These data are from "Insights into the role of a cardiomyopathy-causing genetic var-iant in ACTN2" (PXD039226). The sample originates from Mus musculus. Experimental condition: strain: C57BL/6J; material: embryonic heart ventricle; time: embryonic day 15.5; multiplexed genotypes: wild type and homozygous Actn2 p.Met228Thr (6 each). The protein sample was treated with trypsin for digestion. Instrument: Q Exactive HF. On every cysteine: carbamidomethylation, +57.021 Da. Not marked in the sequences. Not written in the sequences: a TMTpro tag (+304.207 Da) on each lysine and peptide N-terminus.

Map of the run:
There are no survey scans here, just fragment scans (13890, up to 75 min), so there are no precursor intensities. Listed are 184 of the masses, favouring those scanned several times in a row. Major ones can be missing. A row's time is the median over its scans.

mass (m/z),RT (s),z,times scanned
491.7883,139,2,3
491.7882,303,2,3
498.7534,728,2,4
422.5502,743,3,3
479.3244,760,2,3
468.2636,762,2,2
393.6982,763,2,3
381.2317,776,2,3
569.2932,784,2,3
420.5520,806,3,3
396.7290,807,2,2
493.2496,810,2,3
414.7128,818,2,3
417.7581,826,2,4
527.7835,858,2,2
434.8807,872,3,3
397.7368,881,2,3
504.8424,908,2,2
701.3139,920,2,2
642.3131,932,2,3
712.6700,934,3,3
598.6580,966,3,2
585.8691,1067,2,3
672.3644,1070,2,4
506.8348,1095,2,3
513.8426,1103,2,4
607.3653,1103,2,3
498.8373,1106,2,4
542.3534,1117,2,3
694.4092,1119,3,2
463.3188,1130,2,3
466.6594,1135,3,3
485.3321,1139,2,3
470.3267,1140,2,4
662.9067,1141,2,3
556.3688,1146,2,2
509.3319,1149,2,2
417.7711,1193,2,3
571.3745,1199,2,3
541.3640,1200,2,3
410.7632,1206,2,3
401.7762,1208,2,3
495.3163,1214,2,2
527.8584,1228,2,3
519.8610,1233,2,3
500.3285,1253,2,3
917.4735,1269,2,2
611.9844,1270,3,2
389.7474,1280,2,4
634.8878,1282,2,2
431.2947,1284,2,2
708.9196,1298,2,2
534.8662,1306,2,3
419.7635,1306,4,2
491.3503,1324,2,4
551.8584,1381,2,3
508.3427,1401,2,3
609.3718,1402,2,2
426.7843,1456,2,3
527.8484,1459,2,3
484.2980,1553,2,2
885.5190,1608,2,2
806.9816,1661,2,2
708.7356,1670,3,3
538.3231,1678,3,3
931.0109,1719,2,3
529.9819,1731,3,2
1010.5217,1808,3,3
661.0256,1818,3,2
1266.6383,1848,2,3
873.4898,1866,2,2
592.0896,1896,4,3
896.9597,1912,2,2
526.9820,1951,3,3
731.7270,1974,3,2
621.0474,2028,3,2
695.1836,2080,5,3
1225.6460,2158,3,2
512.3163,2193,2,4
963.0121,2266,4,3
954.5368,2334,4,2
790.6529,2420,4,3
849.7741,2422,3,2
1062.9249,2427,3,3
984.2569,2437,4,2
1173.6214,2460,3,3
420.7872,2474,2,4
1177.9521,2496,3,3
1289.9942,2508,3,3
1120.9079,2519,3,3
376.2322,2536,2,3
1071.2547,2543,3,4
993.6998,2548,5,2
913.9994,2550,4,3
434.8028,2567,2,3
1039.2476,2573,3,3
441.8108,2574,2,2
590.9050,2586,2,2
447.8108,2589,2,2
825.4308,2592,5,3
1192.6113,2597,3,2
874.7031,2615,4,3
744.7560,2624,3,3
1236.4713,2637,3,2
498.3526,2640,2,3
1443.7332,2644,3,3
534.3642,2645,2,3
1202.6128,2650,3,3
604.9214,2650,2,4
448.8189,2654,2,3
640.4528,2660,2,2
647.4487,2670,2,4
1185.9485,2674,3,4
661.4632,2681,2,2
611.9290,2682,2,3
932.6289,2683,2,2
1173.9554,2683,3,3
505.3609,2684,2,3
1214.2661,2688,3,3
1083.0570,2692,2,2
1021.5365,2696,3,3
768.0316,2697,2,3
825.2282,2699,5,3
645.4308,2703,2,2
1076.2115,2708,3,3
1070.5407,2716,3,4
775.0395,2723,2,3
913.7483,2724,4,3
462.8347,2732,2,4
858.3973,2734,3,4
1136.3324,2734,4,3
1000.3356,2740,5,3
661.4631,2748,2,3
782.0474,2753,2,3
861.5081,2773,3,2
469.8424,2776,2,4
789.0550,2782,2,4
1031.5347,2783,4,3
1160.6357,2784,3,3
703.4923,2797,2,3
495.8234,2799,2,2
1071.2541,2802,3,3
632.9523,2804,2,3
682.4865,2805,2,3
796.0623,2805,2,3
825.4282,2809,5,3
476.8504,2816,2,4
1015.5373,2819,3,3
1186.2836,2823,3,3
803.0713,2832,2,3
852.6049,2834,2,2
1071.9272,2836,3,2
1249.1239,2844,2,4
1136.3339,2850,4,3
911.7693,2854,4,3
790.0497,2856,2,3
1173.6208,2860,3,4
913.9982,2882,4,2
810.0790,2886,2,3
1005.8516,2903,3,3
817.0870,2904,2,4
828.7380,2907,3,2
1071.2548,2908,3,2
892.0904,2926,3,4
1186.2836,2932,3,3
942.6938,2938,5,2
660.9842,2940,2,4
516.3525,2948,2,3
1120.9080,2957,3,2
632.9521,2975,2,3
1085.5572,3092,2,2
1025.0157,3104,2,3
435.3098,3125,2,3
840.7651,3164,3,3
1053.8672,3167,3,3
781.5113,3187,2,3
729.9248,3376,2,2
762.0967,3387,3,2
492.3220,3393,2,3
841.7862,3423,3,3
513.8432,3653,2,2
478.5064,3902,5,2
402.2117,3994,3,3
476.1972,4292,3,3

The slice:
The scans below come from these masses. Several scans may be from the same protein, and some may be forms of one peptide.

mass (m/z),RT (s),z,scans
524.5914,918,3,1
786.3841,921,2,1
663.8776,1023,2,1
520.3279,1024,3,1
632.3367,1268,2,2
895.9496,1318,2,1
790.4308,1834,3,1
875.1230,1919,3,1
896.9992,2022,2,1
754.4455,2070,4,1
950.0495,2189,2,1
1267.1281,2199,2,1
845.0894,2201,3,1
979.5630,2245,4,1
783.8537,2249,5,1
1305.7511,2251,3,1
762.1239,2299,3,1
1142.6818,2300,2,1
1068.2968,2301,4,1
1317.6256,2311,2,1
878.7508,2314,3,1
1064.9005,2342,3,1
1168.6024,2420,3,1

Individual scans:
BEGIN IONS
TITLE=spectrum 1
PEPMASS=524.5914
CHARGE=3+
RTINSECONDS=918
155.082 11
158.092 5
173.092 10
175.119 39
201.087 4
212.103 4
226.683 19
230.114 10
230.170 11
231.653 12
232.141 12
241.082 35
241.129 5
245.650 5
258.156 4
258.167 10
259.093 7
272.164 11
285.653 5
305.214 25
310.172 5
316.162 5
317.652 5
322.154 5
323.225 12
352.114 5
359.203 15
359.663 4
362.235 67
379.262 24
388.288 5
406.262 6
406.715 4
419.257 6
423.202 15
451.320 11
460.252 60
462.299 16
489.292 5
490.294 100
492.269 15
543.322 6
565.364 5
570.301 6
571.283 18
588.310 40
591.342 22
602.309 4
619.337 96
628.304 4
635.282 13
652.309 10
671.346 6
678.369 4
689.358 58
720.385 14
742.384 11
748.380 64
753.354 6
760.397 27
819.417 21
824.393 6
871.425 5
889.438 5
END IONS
Putative IDs:
1) GQEEATQTTM(ox)R: 99%
Source protein: Xin actin-binding repeat-containing protein 1 (Xirp1, O70373)
Ion assignments: y1 at 175.119; y2 at 322.154; y3 at 423.202; y3 2+ at 212.103; y5 at 652.309; y6 at 753.354; y7 at 824.393; b1 at 362.235; b2 at 490.294; b3 at 619.337; b4 at 748.380; b5 at 819.417; y1-NH3 at 158.092; y2-CH4SO at 258.156; y3-CH4SO at 359.203; y4-CH4SO at 460.252; y5-CH4SO at 588.310; y5-NH3 at 635.282; y5-H2O 2+ at 317.652; y6-CH4SO at 689.358; y7-CH4SO at 760.397; y8-CH4SO at 889.438; b3-NH3 at 602.309; a2 at 462.299; a3 at 591.342; a4 at 720.385; int AT-H2O at 155.082; int AT at 173.092; int EA at 201.087; int TQ at 230.114; int EE-H2O at 241.082; int EE at 259.093; whole tag at 305.214

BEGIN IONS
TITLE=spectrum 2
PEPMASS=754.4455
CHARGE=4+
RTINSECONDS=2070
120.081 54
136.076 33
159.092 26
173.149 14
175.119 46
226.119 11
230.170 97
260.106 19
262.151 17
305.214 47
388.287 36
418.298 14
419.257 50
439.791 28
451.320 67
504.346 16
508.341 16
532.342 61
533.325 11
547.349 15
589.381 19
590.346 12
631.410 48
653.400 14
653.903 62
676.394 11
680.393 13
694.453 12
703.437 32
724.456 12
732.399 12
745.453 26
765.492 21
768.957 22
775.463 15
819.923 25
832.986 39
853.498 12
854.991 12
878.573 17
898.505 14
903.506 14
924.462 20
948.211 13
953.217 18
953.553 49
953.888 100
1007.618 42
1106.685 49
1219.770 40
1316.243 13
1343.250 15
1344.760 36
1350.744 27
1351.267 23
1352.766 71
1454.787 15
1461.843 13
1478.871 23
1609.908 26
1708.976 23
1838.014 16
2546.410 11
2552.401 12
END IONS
Putative IDs:
1) NLVNKEVMQMLVELAKSR: 99%
Source protein: Glucose-6-phosphate isomerase (Gpi, P06745)
Ion assignments: y1 at 175.119; y2 at 262.151; y3 at 694.453; y4 at 765.492; y5 at 878.573; y5 2+ at 439.791; y6 at 1007.618; y7 at 1106.685; y8 at 1219.770; y10 at 1478.871; y11 at 1609.908; y12 at 1708.976; y12 2+ at 854.991; y13 at 1838.014; b1 at 419.257; b2 at 532.342; b3 at 631.410; b4 at 745.453; b5 2+ at 589.381; b6 2+ at 653.903; b7 2+ at 703.437; b8 2+ at 768.957; b9 2+ at 832.986; b10 2+ at 898.505; y10-NH3 at 1461.843; a2 at 504.346; int MQ at 260.106; int NK at 547.349; int NKE at 676.394; int VNKE at 775.463; whole tag at 305.214

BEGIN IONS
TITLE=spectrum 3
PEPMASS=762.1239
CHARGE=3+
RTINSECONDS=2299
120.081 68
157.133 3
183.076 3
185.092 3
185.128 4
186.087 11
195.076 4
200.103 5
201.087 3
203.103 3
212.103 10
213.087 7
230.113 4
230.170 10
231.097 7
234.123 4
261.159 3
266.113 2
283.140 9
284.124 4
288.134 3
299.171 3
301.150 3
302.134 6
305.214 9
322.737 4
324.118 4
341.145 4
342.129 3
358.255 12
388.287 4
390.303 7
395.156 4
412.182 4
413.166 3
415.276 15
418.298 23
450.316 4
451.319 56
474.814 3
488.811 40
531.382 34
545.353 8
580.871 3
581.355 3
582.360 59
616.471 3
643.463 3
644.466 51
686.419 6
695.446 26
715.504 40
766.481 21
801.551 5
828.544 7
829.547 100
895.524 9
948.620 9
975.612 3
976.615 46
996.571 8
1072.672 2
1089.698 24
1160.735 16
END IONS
Putative IDs:
1) ILLANFLAQTEALMK: 99%
Source protein: Glucose-6-phosphate isomerase (Gpi, P06745)
Ion assignments: y1 at 451.319; y2 at 582.360; y3 at 695.446; y4 at 766.481; y5 at 895.524; y6 at 996.571; b1 at 418.298; b2 at 531.382; b3 at 644.466; b4 at 715.504; b5 at 829.547; b6 at 976.615; b7 at 1089.698; b8 at 1160.735; b7-NH3 at 1072.672; a1 at 390.303; a3 at 616.471; a5 at 801.551; a6 at 948.620; int LA-CO at 157.133; int EA-H2O at 183.076; int LA at 185.128; int AN at 186.087; int AQ at 200.103; int EA at 201.087; int TE-CO at 203.103; int QT-H2O at 212.103; int TE-H2O at 213.087; int QT at 230.113; int TE at 231.097; int FL at 261.159; int AQT-H2O at 283.140; int TEA-H2O at 284.124; int LAN at 299.171; int AQT at 301.150; int TEA at 302.134; Imm-F at 120.081; whole tag at 305.214

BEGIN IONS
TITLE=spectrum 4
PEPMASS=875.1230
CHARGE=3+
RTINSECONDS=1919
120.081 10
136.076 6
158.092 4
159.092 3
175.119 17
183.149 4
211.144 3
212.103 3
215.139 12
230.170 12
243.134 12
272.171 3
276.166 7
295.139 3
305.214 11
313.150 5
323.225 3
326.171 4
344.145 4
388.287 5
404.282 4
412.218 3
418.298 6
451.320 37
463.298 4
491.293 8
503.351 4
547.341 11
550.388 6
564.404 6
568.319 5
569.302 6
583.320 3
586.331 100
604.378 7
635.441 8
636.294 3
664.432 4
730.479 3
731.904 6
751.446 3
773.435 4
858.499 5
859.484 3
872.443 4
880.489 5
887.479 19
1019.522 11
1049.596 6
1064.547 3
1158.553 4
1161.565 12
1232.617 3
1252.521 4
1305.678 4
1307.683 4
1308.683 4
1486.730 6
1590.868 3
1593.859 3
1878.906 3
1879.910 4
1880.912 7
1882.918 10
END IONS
Putative IDs:
1) WLFETRPLDAFNQDPSQVR: 90%
Source protein: Xin actin-binding repeat-containing protein 1 (Xirp1, O70373)
Ion assignments: y1 at 175.119; y5 at 586.331; y10 at 1161.565; y13 at 1486.730; y15 2+ at 872.443; b1 at 491.293; b2 at 604.378; b3 at 751.446; b4 at 880.489; b9 2+ at 731.904; b14 2+ at 1019.522; y1-NH3 at 158.092; y5-H2O at 568.319; y5-NH3 at 569.302; a1 at 463.298; int PL-CO at 183.149; int PL at 211.144; int PSQ-H2O at 295.139; int PSQ at 313.150; int PLD at 326.171; int PSQV at 412.218; Imm-F at 120.081; Imm-W at 159.092; whole tag at 305.214

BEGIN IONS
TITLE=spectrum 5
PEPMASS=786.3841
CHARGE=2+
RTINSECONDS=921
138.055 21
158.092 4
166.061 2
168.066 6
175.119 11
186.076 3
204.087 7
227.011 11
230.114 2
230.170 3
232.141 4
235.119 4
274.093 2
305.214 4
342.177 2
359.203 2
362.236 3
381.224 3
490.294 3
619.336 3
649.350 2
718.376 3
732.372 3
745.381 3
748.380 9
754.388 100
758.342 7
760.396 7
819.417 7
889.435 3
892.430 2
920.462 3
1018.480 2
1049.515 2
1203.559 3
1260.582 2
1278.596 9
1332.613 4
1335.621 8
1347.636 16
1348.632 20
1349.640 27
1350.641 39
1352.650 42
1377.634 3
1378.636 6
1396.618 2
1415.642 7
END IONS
Same neutral mass as scan 1, at another charge and at about the same time. Recurring here: that scan's b1, b2, b3, b4, b5 and y1.
Putative IDs:
1) GQEEATQTTM(ox)R: 90%
Source protein: Xin actin-binding repeat-containing protein 1 (Xirp1, O70373)
Ion assignments: y1 at 175.119; b1 at 362.236; b2 at 490.294; b3 at 619.336; b4 at 748.380; b5 at 819.417; b6 at 920.462; y1-NH3 at 158.092; y3-CH4SO at 359.203; y7-CH4SO at 760.396; y8-CH4SO at 889.435; y9-CH4SO at 1018.480; p-CH4SO 2+ at 754.388; whole tag at 305.214

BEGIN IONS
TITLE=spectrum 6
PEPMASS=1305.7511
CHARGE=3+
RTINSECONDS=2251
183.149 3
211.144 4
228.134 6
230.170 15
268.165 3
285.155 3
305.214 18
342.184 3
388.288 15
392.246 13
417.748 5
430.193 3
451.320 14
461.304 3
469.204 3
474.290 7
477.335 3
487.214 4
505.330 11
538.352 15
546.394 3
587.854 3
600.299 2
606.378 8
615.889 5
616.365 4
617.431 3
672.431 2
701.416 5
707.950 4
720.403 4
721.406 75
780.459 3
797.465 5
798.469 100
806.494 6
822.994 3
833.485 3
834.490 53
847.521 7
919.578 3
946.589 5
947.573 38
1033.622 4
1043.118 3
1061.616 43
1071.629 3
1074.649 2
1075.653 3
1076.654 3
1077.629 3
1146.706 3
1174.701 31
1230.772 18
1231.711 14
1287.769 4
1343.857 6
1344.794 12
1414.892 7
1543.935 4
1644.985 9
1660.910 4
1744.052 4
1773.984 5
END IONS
Putative IDs:
1) SITDIINIGIGGSDLGPLMVTEALKPYSK: 99%
Source protein: Glucose-6-phosphate isomerase (Gpi, P06745)
Ion assignments: y1 at 451.320; y2 at 538.352; y3 at 701.416; y4 at 798.469; y5 at 1230.772; y5 2+ at 615.889; y6 at 1343.857; y6 2+ at 672.431; y7 at 1414.892; y7 2+ at 707.950; y8 at 1543.935; y9 at 1644.985; y9 2+ at 822.994; y10 at 1744.052; y13 2+ at 1043.118; y14 2+ at 1071.629; b1 at 392.246; b2 at 505.330; b3 at 606.378; b4 at 721.406; b5 at 834.490; b6 at 947.573; b7 at 1061.616; b8 at 1174.701; b9 at 1231.711; b14 at 1660.910; b15 at 1773.984; y4-H2O at 780.459; a2 at 477.335; a5 at 806.494; a6 at 919.578; a7 at 1033.622; a8 at 1146.706; int PL-CO at 183.149; int PL at 211.144; int IN at 228.134; int LGP at 268.165; int NIG at 285.155; int PLM at 342.184; int LK at 546.394; int ALK at 617.431; whole tag at 305.214

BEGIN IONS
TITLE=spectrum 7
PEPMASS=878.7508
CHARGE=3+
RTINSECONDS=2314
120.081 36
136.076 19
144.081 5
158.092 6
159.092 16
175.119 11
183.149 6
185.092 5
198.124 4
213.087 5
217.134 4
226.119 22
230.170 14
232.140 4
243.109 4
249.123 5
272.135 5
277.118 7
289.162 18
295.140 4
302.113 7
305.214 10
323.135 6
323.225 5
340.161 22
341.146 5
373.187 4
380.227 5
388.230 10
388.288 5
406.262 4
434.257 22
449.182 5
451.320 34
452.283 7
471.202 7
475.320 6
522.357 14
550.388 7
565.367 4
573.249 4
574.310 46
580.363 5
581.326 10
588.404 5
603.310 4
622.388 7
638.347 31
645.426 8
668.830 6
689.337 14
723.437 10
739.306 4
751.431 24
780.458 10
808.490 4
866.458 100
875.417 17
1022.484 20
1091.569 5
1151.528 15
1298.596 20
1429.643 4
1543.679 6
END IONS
Putative IDs:
1) EFGIDPQNMFEFWDWVGGR: 99%
Source protein: Glucose-6-phosphate isomerase (Gpi, P06745)
Ion assignments: y1 at 175.119; y2 at 232.140; y3 at 289.162; y4 at 388.230; y5 at 574.310; y6 at 689.337; y7 at 875.417; y8 at 1022.484; y9 at 1151.528; y10 at 1298.596; y11 at 1429.643; y12 at 1543.679; b1 at 434.257; b2 at 581.326; b3 at 638.347; b4 at 751.431; b5 at 866.458; b7 at 1091.569; y1-NH3 at 158.092; y3-NH3 at 272.135; a1 at 406.262; a4 at 723.437; int DP-CO at 185.092; int PQ-CO at 198.124; int DP at 213.087; int PQ at 226.119; int QN at 243.109; int FE-CO at 249.123; int FE at 277.118; int WD at 302.113; int PQN at 340.161; int DPQ at 341.146; int FWD at 449.182; int PQNM at 471.202; Imm-F at 120.081; Imm-W at 159.092; whole tag at 305.214

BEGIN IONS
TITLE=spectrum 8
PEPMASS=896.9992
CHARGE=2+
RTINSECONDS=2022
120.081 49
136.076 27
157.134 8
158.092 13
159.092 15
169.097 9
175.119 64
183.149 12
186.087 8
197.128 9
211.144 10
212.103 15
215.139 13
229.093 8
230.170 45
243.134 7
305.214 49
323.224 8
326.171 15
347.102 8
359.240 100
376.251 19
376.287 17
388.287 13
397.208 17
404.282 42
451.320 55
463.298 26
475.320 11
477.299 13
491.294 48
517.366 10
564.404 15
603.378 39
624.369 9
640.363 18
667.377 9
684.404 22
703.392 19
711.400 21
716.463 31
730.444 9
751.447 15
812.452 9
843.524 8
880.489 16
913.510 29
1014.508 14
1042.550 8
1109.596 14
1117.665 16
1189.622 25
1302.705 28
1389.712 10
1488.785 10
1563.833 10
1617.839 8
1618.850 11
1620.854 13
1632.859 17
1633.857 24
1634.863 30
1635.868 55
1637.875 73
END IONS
Putative IDs:
1) WIFETQPLDAIR: 99%
Source protein: Xin actin-binding repeat-containing protein 1 (Xirp1, O70373)
Ion assignments: y1 at 175.119; y3 at 359.240; y6 at 684.404; y8 at 913.510; y9 at 1042.550; y10 at 1189.622; y11 at 1302.705; b1 at 491.294; b3 at 751.447; b4 at 880.489; b6 at 1109.596; y1-NH3 at 158.092; y6-NH3 at 667.377; a1 at 463.298; int PLD at 326.171; int PLDA at 397.208; Imm-F at 120.081; Imm-W at 159.092; whole tag at 305.214

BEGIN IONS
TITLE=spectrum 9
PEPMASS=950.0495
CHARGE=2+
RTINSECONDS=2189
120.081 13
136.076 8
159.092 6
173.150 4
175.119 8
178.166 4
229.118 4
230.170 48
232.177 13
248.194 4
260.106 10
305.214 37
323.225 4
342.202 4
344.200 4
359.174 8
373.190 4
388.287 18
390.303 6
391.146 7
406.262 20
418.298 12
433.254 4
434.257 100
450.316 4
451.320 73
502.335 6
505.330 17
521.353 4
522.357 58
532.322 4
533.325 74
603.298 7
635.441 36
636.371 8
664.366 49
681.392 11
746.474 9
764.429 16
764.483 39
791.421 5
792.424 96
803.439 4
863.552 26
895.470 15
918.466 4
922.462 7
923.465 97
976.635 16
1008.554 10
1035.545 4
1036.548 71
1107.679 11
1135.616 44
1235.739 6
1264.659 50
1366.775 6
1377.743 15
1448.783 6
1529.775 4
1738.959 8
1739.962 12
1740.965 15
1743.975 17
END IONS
Putative IDs:
1) EVMQMLVELAK: 99%
Source protein: Glucose-6-phosphate isomerase (Gpi, P06745)
Ion assignments: y1 at 451.320; y2 at 522.357; y3 at 635.441; y4 at 764.483; y5 at 863.552; y6 at 976.635; y7 at 1107.679; y8 at 1235.739; y9 at 1366.775; b1 at 434.257; b2 at 533.325; b3 at 664.366; b4 at 792.424; b5 at 923.465; b6 at 1036.548; b7 at 1135.616; b8 at 1264.659; b9 at 1377.743; b10 at 1448.783; y4-H2O at 746.474; a1 at 406.262; a2 at 505.330; a3 at 636.371; a4 at 764.429; a5 at 895.470; a6 at 1008.554; int VE at 229.118; int MQ at 260.106; int LVE at 342.202; int MLV at 344.200; int VMQ at 359.174; int QML at 373.190; int MQM at 391.146; whole tag at 305.214

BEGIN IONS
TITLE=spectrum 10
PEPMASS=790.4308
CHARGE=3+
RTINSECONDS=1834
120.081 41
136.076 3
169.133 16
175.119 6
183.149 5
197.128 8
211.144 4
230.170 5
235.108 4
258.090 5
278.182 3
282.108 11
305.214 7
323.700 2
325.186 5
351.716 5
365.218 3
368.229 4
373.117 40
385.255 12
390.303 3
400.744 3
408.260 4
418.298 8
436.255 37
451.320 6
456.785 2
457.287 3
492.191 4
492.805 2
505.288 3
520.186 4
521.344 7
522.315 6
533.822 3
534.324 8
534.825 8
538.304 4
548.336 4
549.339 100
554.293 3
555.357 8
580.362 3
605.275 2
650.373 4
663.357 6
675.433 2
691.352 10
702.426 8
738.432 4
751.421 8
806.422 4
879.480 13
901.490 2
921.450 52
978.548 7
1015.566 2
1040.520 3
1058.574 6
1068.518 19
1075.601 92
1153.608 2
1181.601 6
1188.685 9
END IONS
Putative IDs:
1) MIPCDFLIPVQTQHPIR: 99%
Source protein: Glucose-6-phosphate isomerase (Gpi, P06745)
Ion assignments: y1 at 175.119; y3 at 385.255; y4 at 522.315; y5 at 650.373; y6 at 751.421; y7 at 879.480; y8 at 978.548; y9 at 1075.601; y9 2+ at 538.304; y10 at 1188.685; b1 at 436.255; b2 at 549.339; b4 at 806.422; b5 at 921.450; b6 at 1068.518; b7 at 1181.601; y3-NH3 at 368.229; y4-NH3 at 505.288; y9-NH3 at 1058.574; a1 at 408.260; a2 at 521.344; a6 at 1040.520; a7 at 1153.608; int PV-CO at 169.133; int IP-CO at 183.149; int PV at 197.128; int IP at 211.144; int PC at 258.090; int PVQ at 325.186; int PCD at 373.117; int PCDF at 520.186; int PVQTQ at 554.293; int PVQTQH at 691.352; Imm-F at 120.081; whole tag at 305.214

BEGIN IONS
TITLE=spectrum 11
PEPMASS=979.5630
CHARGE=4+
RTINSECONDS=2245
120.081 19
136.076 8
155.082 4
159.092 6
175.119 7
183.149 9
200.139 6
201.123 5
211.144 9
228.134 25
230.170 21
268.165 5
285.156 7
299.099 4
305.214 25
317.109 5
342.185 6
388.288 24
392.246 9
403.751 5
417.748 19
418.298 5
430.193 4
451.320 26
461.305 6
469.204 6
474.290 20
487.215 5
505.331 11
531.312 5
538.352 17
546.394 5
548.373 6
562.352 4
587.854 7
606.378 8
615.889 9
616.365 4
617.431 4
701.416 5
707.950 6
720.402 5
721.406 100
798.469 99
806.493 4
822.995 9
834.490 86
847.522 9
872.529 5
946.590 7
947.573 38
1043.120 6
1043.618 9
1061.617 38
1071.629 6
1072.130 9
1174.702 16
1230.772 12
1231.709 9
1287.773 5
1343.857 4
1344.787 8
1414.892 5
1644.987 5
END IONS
Same neutral mass as scan 6, at another charge and at about the same time. Recurring here: scan 6's y5 2+, y6, y7, y7 2+, y9, y9 2+, y13 2+ and y14 2+.
Putative IDs:
1) SITDIINIGIGGSDLGPLMVTEALKPYSK: 99%
Source protein: Glucose-6-phosphate isomerase (Gpi, P06745)
Ion assignments: y1 at 451.320; y2 at 538.352; y3 at 701.416; y4 at 798.469; y5 at 1230.772; y5 2+ at 615.889; y6 at 1343.857; y7 at 1414.892; y7 2+ at 707.950; y9 at 1644.987; y9 2+ at 822.995; y10 2+ at 872.529; y13 2+ at 1043.120; y14 2+ at 1071.629; b1 at 392.246; b2 at 505.331; b3 at 606.378; b4 at 721.406; b5 at 834.490; b6 at 947.573; b7 at 1061.617; b8 at 1174.702; a5 at 806.493; int GP at 155.082; int PL-CO at 183.149; int IN-CO at 200.139; int VT at 201.123; int PL at 211.144; int IN at 228.134; int LGP at 268.165; int NIG at 285.156; int GGSD at 317.109; int PLM at 342.185; int LK at 546.394; int ALK at 617.431; Imm-Y at 136.076; whole tag at 305.214; y13 2+ iso1 at 1043.618; y14 2+ iso1 at 1072.130

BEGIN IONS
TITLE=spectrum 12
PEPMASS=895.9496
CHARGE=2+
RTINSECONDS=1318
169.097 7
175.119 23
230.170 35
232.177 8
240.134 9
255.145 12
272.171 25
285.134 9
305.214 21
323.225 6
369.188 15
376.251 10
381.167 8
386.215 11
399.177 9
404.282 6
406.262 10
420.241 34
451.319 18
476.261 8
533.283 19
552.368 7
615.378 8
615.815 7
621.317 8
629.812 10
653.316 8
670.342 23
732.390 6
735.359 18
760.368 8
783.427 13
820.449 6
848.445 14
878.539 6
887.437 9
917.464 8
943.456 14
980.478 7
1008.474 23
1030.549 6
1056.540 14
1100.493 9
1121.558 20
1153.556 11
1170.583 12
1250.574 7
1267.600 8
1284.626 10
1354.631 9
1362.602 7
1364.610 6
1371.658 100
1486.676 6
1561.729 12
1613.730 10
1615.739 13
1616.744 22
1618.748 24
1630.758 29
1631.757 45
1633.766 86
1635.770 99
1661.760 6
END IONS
Putative IDs:
1) DSNNLCLHFNPR: 99%
Source protein: Galectin-1 (Lgals1, P16045)
Ion assignments: y1 at 175.119; y2 at 272.171; y3 at 386.215; y4 at 533.283; y5 at 670.342; y6 at 783.427; y7 at 943.456; y8 at 1056.540; y9 at 1170.583; y10 at 1284.626; y11 at 1371.658; b1 at 420.241; b3 at 621.317; b4 at 735.359; b5 at 848.445; b6 at 1008.474; b7 at 1121.558; b8 2+ at 629.812; b10 2+ at 760.368; y2-NH3 at 255.145; y3-NH3 at 369.188; y5-NH3 at 653.316; y9-NH3 at 1153.556; y10-NH3 at 1267.600; y11-NH3 at 1354.631; a5 at 820.449; a6 at 980.478; p-NH3 2+ at 887.437; int HF at 285.134; int HFN at 399.177; whole tag at 305.214

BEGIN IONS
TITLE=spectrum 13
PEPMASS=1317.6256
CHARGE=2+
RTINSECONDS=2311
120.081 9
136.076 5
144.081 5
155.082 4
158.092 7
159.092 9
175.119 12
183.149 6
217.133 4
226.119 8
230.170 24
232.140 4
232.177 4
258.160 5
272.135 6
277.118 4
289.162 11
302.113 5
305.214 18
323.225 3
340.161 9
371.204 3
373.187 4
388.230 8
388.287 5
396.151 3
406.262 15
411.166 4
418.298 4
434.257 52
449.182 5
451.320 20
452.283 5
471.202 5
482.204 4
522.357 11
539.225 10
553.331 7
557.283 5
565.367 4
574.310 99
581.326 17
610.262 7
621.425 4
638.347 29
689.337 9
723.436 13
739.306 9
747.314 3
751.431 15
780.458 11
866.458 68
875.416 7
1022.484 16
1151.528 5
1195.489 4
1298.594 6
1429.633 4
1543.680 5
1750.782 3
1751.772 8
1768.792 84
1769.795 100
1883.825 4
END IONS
The same neutral mass as scan 7, at another charge and at about the same time. The peaks in common include that scan's y5, y6, y7, y8, y9, y10, y11 and y12.
Putative IDs:
1) EFGIDPQNMFEFWDWVGGR: 99%
Source protein: Glucose-6-phosphate isomerase (Gpi, P06745)
Ion assignments: y1 at 175.119; y2 at 232.140; y3 at 289.162; y4 at 388.230; y5 at 574.310; y6 at 689.337; y7 at 875.416; y8 at 1022.484; y9 at 1151.528; y10 at 1298.594; y11 at 1429.633; y12 at 1543.680; y14 at 1768.792; y15 at 1883.825; b1 at 434.257; b2 at 581.326; b3 at 638.347; b4 at 751.431; b5 at 866.458; y1-NH3 at 158.092; y3-NH3 at 272.135; y4-NH3 at 371.204; y5-NH3 at 557.283; y14-H2O at 1750.782; y14-NH3 at 1751.772; a1 at 406.262; a2 at 553.331; a4 at 723.436; int PQ at 226.119; int FE at 277.118; int WD at 302.113; int PQN at 340.161; int FWD at 449.182; int PQNM at 471.202; int FEFW at 610.262; int PQNMFE at 747.314; Imm-F at 120.081; Imm-W at 159.092; whole tag at 305.214; y14 iso1 at 1769.795

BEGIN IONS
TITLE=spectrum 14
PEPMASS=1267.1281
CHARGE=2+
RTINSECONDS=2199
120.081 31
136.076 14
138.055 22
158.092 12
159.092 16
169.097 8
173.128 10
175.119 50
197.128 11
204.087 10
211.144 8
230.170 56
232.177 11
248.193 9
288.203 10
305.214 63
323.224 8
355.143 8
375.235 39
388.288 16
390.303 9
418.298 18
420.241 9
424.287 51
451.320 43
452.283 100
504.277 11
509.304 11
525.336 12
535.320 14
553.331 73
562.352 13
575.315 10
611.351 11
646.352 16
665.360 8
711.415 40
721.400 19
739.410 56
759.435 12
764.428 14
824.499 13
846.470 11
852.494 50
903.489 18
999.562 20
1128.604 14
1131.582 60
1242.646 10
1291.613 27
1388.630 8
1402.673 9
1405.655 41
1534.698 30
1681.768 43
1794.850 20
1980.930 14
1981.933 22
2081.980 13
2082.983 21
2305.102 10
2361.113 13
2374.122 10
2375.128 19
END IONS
Putative IDs:
1) FTWLFENCPMGSLAAESIR: 99%
Source protein: Xin actin-binding repeat-containing protein 1 (Xirp1, O70373)
Ion assignments: y1 at 175.119; y2 at 288.203; y3 at 375.235; y4 at 504.277; y5 at 575.315; y6 at 646.352; y7 at 759.435; y8 at 846.470; y9 at 903.489; y11 at 1131.582; y12 at 1291.613; y13 at 1405.655; y14 at 1534.698; y15 at 1681.768; y16 at 1794.850; y17 at 1980.930; y18 at 2081.980; b1 at 452.283; b2 at 553.331; b3 at 739.410; b4 at 852.494; b5 at 999.562; b6 at 1128.604; b7 at 1242.646; b8 at 1402.673; y1-NH3 at 158.092; y13-NH3 at 1388.630; b2-H2O at 535.320; b3-H2O at 721.400; a1 at 424.287; a2 at 525.336; a3 at 711.415; a4 at 824.499; Imm-F at 120.081; Imm-W at 159.092; whole tag at 305.214; y17 iso1 at 1981.933; y18 iso1 at 2082.983

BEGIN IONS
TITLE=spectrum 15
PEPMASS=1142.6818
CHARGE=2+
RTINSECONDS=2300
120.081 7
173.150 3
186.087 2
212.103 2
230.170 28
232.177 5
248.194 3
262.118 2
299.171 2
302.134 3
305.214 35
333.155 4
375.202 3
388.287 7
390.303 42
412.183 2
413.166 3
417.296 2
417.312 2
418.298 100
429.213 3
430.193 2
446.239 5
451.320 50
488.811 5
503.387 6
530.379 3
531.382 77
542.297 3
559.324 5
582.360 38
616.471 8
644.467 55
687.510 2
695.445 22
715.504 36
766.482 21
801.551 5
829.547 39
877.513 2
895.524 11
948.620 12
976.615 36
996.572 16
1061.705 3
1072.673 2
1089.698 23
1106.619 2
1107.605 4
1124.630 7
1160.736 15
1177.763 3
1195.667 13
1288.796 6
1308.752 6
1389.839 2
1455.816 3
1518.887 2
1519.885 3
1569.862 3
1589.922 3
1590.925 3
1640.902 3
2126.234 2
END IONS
Same neutral mass as scan 3, at another charge and at about the same time. Shared peaks include that scan's b7, b8, y1, y2, y3, y4, y5 and y6.
Putative IDs:
1) ILLANFLAQTEALMK: 99%
Source protein: Glucose-6-phosphate isomerase (Gpi, P06745)
Ion assignments: y1 at 451.320; y2 at 582.360; y3 at 695.445; y4 at 766.482; y5 at 895.524; y6 at 996.572; y7 at 1124.630; y8 at 1195.667; y9 at 1308.752; y10 at 1455.816; y11 at 1569.862; y12 at 1640.902; b1 at 418.298; b2 at 531.382; b3 at 644.467; b4 at 715.504; b5 at 829.547; b6 at 976.615; b7 at 1089.698; b8 at 1160.736; b9 at 1288.796; b10 at 1389.839; b11 at 1518.887; b12 at 1589.922; y5-H2O at 877.513; y7-H2O at 1106.619; y7-NH3 at 1107.605; b7-NH3 at 1072.673; a1 at 390.303; a2 at 503.387; a3 at 616.471; a4 at 687.510; a5 at 801.551; a6 at 948.620; a7 at 1061.705; int AN at 186.087; int NF at 262.118; int LAN at 299.171; int TEA at 302.134; int ANF at 333.155; int NFL at 375.202; int AQTE at 430.193; int LANF at 446.239; Imm-F at 120.081; whole tag at 305.214; b11 iso1 at 1519.885; b12 iso1 at 1590.925

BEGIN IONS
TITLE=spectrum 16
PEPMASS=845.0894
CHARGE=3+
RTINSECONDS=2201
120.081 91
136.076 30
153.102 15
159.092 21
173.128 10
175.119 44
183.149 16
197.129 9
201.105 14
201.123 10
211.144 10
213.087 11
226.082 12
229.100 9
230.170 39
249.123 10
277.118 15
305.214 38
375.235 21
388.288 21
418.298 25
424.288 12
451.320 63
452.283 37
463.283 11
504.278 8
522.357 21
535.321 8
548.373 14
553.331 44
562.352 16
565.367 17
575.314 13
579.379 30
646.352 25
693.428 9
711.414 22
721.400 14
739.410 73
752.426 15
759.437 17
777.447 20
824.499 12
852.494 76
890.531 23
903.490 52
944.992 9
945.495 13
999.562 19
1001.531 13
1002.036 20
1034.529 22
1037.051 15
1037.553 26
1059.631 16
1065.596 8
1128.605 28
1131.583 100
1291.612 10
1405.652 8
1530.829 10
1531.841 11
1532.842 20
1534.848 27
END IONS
The same neutral mass as scan 14, at another charge and at about the same time. Recurring here: scan 14's y4, y5, y6, y7, y9, y11, y12 and y13.
Putative IDs:
1) FTWLFENCPMGSLAAESIR: 99%
Source protein: Xin actin-binding repeat-containing protein 1 (Xirp1, O70373)
Ion assignments: y1 at 175.119; y3 at 375.235; y4 at 504.278; y5 at 575.314; y6 at 646.352; y7 at 759.437; y9 at 903.490; y10 at 1034.529; y11 at 1131.583; y12 at 1291.612; y13 at 1405.652; b1 at 452.283; b2 at 553.331; b3 at 739.410; b4 at 852.494; b5 at 999.562; b6 at 1128.605; b2-H2O at 535.321; b3-H2O at 721.400; a1 at 424.288; a3 at 711.414; a4 at 824.499; int SL-CO at 173.128; int PM-CO at 201.105; int SL at 201.123; int PM at 229.100; int FE-CO at 249.123; int FE at 277.118; Imm-F at 120.081; Imm-W at 159.092; whole tag at 305.214

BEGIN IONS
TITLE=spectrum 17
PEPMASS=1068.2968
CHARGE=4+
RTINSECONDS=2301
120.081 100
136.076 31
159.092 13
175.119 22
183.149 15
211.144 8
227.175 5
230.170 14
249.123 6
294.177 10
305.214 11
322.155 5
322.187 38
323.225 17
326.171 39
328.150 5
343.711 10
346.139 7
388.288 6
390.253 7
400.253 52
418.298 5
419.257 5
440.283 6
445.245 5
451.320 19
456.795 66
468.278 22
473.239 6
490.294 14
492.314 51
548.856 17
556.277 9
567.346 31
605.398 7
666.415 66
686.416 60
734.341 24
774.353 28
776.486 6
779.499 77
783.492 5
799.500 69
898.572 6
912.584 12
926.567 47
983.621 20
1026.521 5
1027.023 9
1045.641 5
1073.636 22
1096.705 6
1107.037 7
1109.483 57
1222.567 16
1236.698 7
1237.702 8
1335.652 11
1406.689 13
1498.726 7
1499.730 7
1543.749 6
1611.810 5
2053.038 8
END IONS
Putative IDs:
1) NAPVLLALLGIWYINCYGCETHALLPYDQYMHR at M+1: 85%
Source protein: Glucose-6-phosphate isomerase (Gpi, P06745)
Ion assignments: y1 at 175.119; y5 at 734.341; y8 at 1109.483; y9 at 1222.567; y10 at 1335.652; y11 at 1406.689; y12 at 1543.749; b1 at 419.257; b2 at 490.294; b4 at 686.416; b5 at 799.500; b6 at 912.584; b7 at 983.621; b8 at 1096.705; int HAL at 322.187; Imm-Y at 136.076; Imm-W at 159.092; whole tag at 305.214

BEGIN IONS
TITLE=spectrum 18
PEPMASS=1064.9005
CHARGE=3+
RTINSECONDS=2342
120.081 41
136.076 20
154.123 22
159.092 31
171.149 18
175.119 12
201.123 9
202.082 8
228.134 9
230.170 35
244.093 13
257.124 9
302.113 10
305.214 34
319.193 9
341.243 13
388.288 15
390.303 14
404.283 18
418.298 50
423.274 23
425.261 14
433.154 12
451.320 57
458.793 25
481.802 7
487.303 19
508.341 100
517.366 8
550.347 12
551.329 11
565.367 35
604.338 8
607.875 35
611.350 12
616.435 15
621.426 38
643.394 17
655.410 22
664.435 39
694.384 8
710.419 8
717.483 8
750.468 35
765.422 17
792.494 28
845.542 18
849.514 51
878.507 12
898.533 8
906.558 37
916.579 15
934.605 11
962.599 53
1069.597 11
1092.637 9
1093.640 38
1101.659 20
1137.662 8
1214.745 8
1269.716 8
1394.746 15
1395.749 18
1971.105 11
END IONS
Putative IDs:
1) IFVQGIMWDINSFDQWGVELGK at M+2: 90%
2) IFVQGIMWDIN(deam)SFDQWGVELGK at M+1: 5%
Source protein: Glucose-6-phosphate isomerase (Gpi, P06745)
Ion assignments for the first candidate: y1 at 451.320; y2 at 508.341; y3 at 621.426; y4 at 750.468; y6 at 906.558; y7 at 1092.637; b1 at 418.298; b2 at 565.367; b3 at 664.435; b4 at 792.494; b5 at 849.514; b6 at 962.599; b7 at 1093.640; b9 at 1394.746; a1 at 390.303; a6 at 934.605; int NS at 202.082; int VQ at 228.134; int DQ at 244.093; int WD at 302.113; int MWD at 433.154; Imm-F at 120.081; Imm-W at 159.092; whole tag at 305.214; b9 iso1 at 1395.749

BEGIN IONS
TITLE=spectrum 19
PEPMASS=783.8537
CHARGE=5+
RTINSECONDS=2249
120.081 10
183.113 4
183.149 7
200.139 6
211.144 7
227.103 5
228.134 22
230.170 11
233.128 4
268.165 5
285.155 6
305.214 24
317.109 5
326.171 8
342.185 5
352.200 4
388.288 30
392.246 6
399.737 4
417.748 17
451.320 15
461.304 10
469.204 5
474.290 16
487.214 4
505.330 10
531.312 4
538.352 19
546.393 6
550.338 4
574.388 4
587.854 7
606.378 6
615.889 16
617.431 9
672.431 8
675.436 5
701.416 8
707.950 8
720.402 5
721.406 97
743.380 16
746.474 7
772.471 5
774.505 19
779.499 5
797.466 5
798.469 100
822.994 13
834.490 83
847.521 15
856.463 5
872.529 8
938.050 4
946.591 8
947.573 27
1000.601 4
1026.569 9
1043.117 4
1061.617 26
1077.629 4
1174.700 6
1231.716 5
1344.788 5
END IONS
Same neutral mass as scan 6, in a different charge state and at about the same time. Shared peaks include that scan's y2, y3, y4, y5 2+, y6 2+, y7 2+, y9 2+ and y13 2+.
Putative IDs:
1) SITDIINIGIGGSDLGPLMVTEALKPYSK: 99%
Source protein: Glucose-6-phosphate isomerase (Gpi, P06745)
Ion assignments: y1 at 451.320; y2 at 538.352; y3 at 701.416; y4 at 798.469; y4 2+ at 399.737; y5 2+ at 615.889; y6 2+ at 672.431; y7 2+ at 707.950; y8 2+ at 772.471; y9 2+ at 822.994; y10 2+ at 872.529; y11 2+ at 938.050; y13 2+ at 1043.117; b1 at 392.246; b2 at 505.330; b3 at 606.378; b4 at 721.406; b5 at 834.490; b6 at 947.573; b7 at 1061.617; b8 at 1174.700; b9 at 1231.716; int PL-CO at 183.149; int IN-CO at 200.139; int PL at 211.144; int IN at 228.134; int LGP at 268.165; int NIG at 285.155; int GGSD at 317.109; int PLM at 342.185; int LK at 546.393; int ALK at 617.431; int EALK at 746.474; whole tag at 305.214

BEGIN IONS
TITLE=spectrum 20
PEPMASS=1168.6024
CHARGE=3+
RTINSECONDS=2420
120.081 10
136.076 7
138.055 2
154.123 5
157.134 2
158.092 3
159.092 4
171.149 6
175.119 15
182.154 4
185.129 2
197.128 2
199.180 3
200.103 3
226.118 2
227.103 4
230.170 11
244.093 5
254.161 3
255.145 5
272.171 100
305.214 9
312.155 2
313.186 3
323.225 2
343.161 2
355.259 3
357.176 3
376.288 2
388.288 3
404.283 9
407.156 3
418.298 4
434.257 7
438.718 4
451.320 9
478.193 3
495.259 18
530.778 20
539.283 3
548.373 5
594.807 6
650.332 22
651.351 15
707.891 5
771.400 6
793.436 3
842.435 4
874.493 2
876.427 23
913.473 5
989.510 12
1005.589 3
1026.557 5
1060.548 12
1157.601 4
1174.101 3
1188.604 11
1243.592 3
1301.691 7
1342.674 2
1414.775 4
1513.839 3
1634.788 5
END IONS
Putative IDs:
1) ESEPELAQLLVDQIYENAMIAAGLVDDPR: 99%
Source protein: Heat shock protein 75 kDa, mitochondrial (Trap1, Q9CQN1)
Ion assignments: y1 at 175.119; y2 at 272.171; y7 at 771.400; y8 at 842.435; y9 at 913.473; y10 at 1026.557; y11 at 1157.601; y13 at 1342.674; y15 at 1634.788; b1 at 434.257; b3 at 650.332; b5 at 876.427; b6 at 989.510; b7 at 1060.548; b8 at 1188.604; b9 at 1301.691; b10 at 1414.775; b11 at 1513.839; y1-NH3 at 158.092; y2-H2O at 254.161; y2-NH3 at 255.145; int LA-CO at 157.134; int LA at 185.129; int AQ at 200.103; int EP at 227.103; int DQ at 244.093; int LAQ at 313.186; int VDQ at 343.161; int DQI at 357.176; int YEN at 407.156; int YENA at 478.193; int PELAQ at 539.283; Imm-Y at 136.076; whole tag at 305.214

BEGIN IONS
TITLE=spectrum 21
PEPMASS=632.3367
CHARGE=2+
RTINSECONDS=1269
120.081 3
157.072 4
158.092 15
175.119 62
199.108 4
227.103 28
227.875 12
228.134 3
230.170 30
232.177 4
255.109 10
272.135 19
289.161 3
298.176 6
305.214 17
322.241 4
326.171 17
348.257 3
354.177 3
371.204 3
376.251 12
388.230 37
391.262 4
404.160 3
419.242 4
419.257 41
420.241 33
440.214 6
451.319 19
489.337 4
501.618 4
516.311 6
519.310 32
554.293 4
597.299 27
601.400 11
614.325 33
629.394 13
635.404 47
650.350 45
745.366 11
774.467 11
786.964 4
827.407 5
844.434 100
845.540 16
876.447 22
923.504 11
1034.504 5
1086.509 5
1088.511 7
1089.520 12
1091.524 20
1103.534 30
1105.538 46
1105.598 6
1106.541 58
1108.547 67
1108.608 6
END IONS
Putative IDs:
1) DVMPEVNR: 99%
Source protein: Glucose-6-phosphate isomerase (Gpi, P06745)
Ion assignments: y1 at 175.119; y2 at 289.161; y3 at 388.230; y5 at 614.325; y6 at 745.366; y7 at 844.434; b1 at 420.241; b2 at 519.310; b3 at 650.350; b5 at 876.447; y1-NH3 at 158.092; y2-NH3 at 272.135; y3-NH3 at 371.204; y5-NH3 at 597.299; y7-NH3 at 827.407; int PE-CO at 199.108; int PE at 227.103; int PEV at 326.171; int PEVN at 440.214; whole tag at 305.214

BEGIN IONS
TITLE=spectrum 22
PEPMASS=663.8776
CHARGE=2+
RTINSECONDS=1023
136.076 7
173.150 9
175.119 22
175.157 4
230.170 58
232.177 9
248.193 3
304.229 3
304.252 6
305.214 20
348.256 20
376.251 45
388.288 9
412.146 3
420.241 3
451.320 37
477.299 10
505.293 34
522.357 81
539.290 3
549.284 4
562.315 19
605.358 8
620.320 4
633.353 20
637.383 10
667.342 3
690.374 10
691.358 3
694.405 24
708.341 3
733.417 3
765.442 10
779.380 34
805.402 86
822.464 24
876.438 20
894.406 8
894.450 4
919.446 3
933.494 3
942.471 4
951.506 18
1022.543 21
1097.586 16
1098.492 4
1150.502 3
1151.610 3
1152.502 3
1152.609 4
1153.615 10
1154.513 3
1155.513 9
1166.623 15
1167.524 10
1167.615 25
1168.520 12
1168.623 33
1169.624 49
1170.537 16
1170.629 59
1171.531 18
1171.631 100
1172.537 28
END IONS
Putative IDs:
1) AEGAGDAK: 99%
Source protein: Non-histone chromosomal protein HMG-17 (Hmgn2, P09602)
Ion assignments: y1 at 451.320; y2 at 522.357; y3 at 637.383; y4 at 694.405; y5 at 765.442; y6 at 822.464; y7 at 951.506; b1 at 376.251; b2 at 505.293; b3 at 562.315; b4 at 633.353; b5 at 690.374; b6 at 805.402; b7 at 876.438; y7-H2O at 933.494; a1 at 348.256; a2 at 477.299; a4 at 605.358; whole tag at 305.214
Looks chimeric with: EDAANNYAR, charge 2, m/z 664.33; its peaks: y1 at 175.119; b2 at 549.284; b3 at 620.320; b4 at 691.358; y6 at 708.341; y7 at 779.380; y8 at 894.406; b6 at 919.446

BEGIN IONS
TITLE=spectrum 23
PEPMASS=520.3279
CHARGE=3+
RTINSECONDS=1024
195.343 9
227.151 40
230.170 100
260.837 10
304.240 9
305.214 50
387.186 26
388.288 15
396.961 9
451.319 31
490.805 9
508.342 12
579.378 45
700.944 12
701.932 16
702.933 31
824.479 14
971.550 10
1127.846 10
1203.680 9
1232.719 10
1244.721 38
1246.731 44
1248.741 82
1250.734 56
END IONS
Putative IDs:
1) GKADAGK: 70%
Source protein: Non-histone chromosomal protein HMG-17 (Hmgn2, P09602), if the peptide is right
Ion assignments: y1 at 451.319; y2 at 508.342; y3 at 579.378; b4 2+ at 490.805; whole tag at 305.214

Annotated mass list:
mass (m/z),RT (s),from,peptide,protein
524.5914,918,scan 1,GQEEATQTTM(ox)R,Xirp1
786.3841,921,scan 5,GQEEATQTTM(ox)R,Xirp1
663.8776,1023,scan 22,AEGAGDAK,Hmgn2
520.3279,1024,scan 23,GKADAGK (uncertain),"Hmgn2, if the peptide is right"
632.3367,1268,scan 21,DVMPEVNR,Gpi
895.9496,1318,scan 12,DSNNLCLHFNPR,Lgals1
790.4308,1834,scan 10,MIPCDFLIPVQTQHPIR,Gpi
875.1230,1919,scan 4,WLFETRPLDAFNQDPSQVR,Xirp1
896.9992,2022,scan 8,WIFETQPLDAIR,Xirp1
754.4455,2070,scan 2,NLVNKEVMQMLVELAKSR,Gpi
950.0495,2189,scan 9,EVMQMLVELAK,Gpi
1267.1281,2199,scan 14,FTWLFENCPMGSLAAESIR,Xirp1
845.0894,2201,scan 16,FTWLFENCPMGSLAAESIR,Xirp1
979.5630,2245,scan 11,SITDIINIGIGGSDLGPLMVTEALKPYSK,Gpi
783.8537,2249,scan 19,SITDIINIGIGGSDLGPLMVTEALKPYSK,Gpi
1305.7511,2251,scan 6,SITDIINIGIGGSDLGPLMVTEALKPYSK,Gpi
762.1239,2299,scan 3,ILLANFLAQTEALMK,Gpi
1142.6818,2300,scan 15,ILLANFLAQTEALMK,Gpi
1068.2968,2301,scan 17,NAPVLLALLGIWYINCYGCETHALLPYDQYMHR at M+1,Gpi
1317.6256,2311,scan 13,EFGIDPQNMFEFWDWVGGR,Gpi
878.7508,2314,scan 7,EFGIDPQNMFEFWDWVGGR,Gpi
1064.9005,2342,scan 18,IFVQGIMWDINSFDQWGVELGK at M+2,Gpi
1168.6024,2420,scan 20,ESEPELAQLLVDQIYENAMIAAGLVDDPR,Trap1

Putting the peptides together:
- Scans 1, 4, 5, 8, 14 and 16: 4 peptides of Xin actin-binding repeat-containing protein 1 (Xirp1, O70373). These scans cover residues 170-180, 271-289, 309-320 and 732-750 of its 1129 residues.
- Scans 2, 3, 6, 7, 9, 10, 11, 13, 15, 17, 18, 19 and 21: 9 peptides of Glucose-6-phosphate isomerase (Gpi, P06745). These scans cover residues 58-75, 117-124, 148-176, 255-273, 315-347, 401-417, 424-438 and 498-519 of its 558 residues.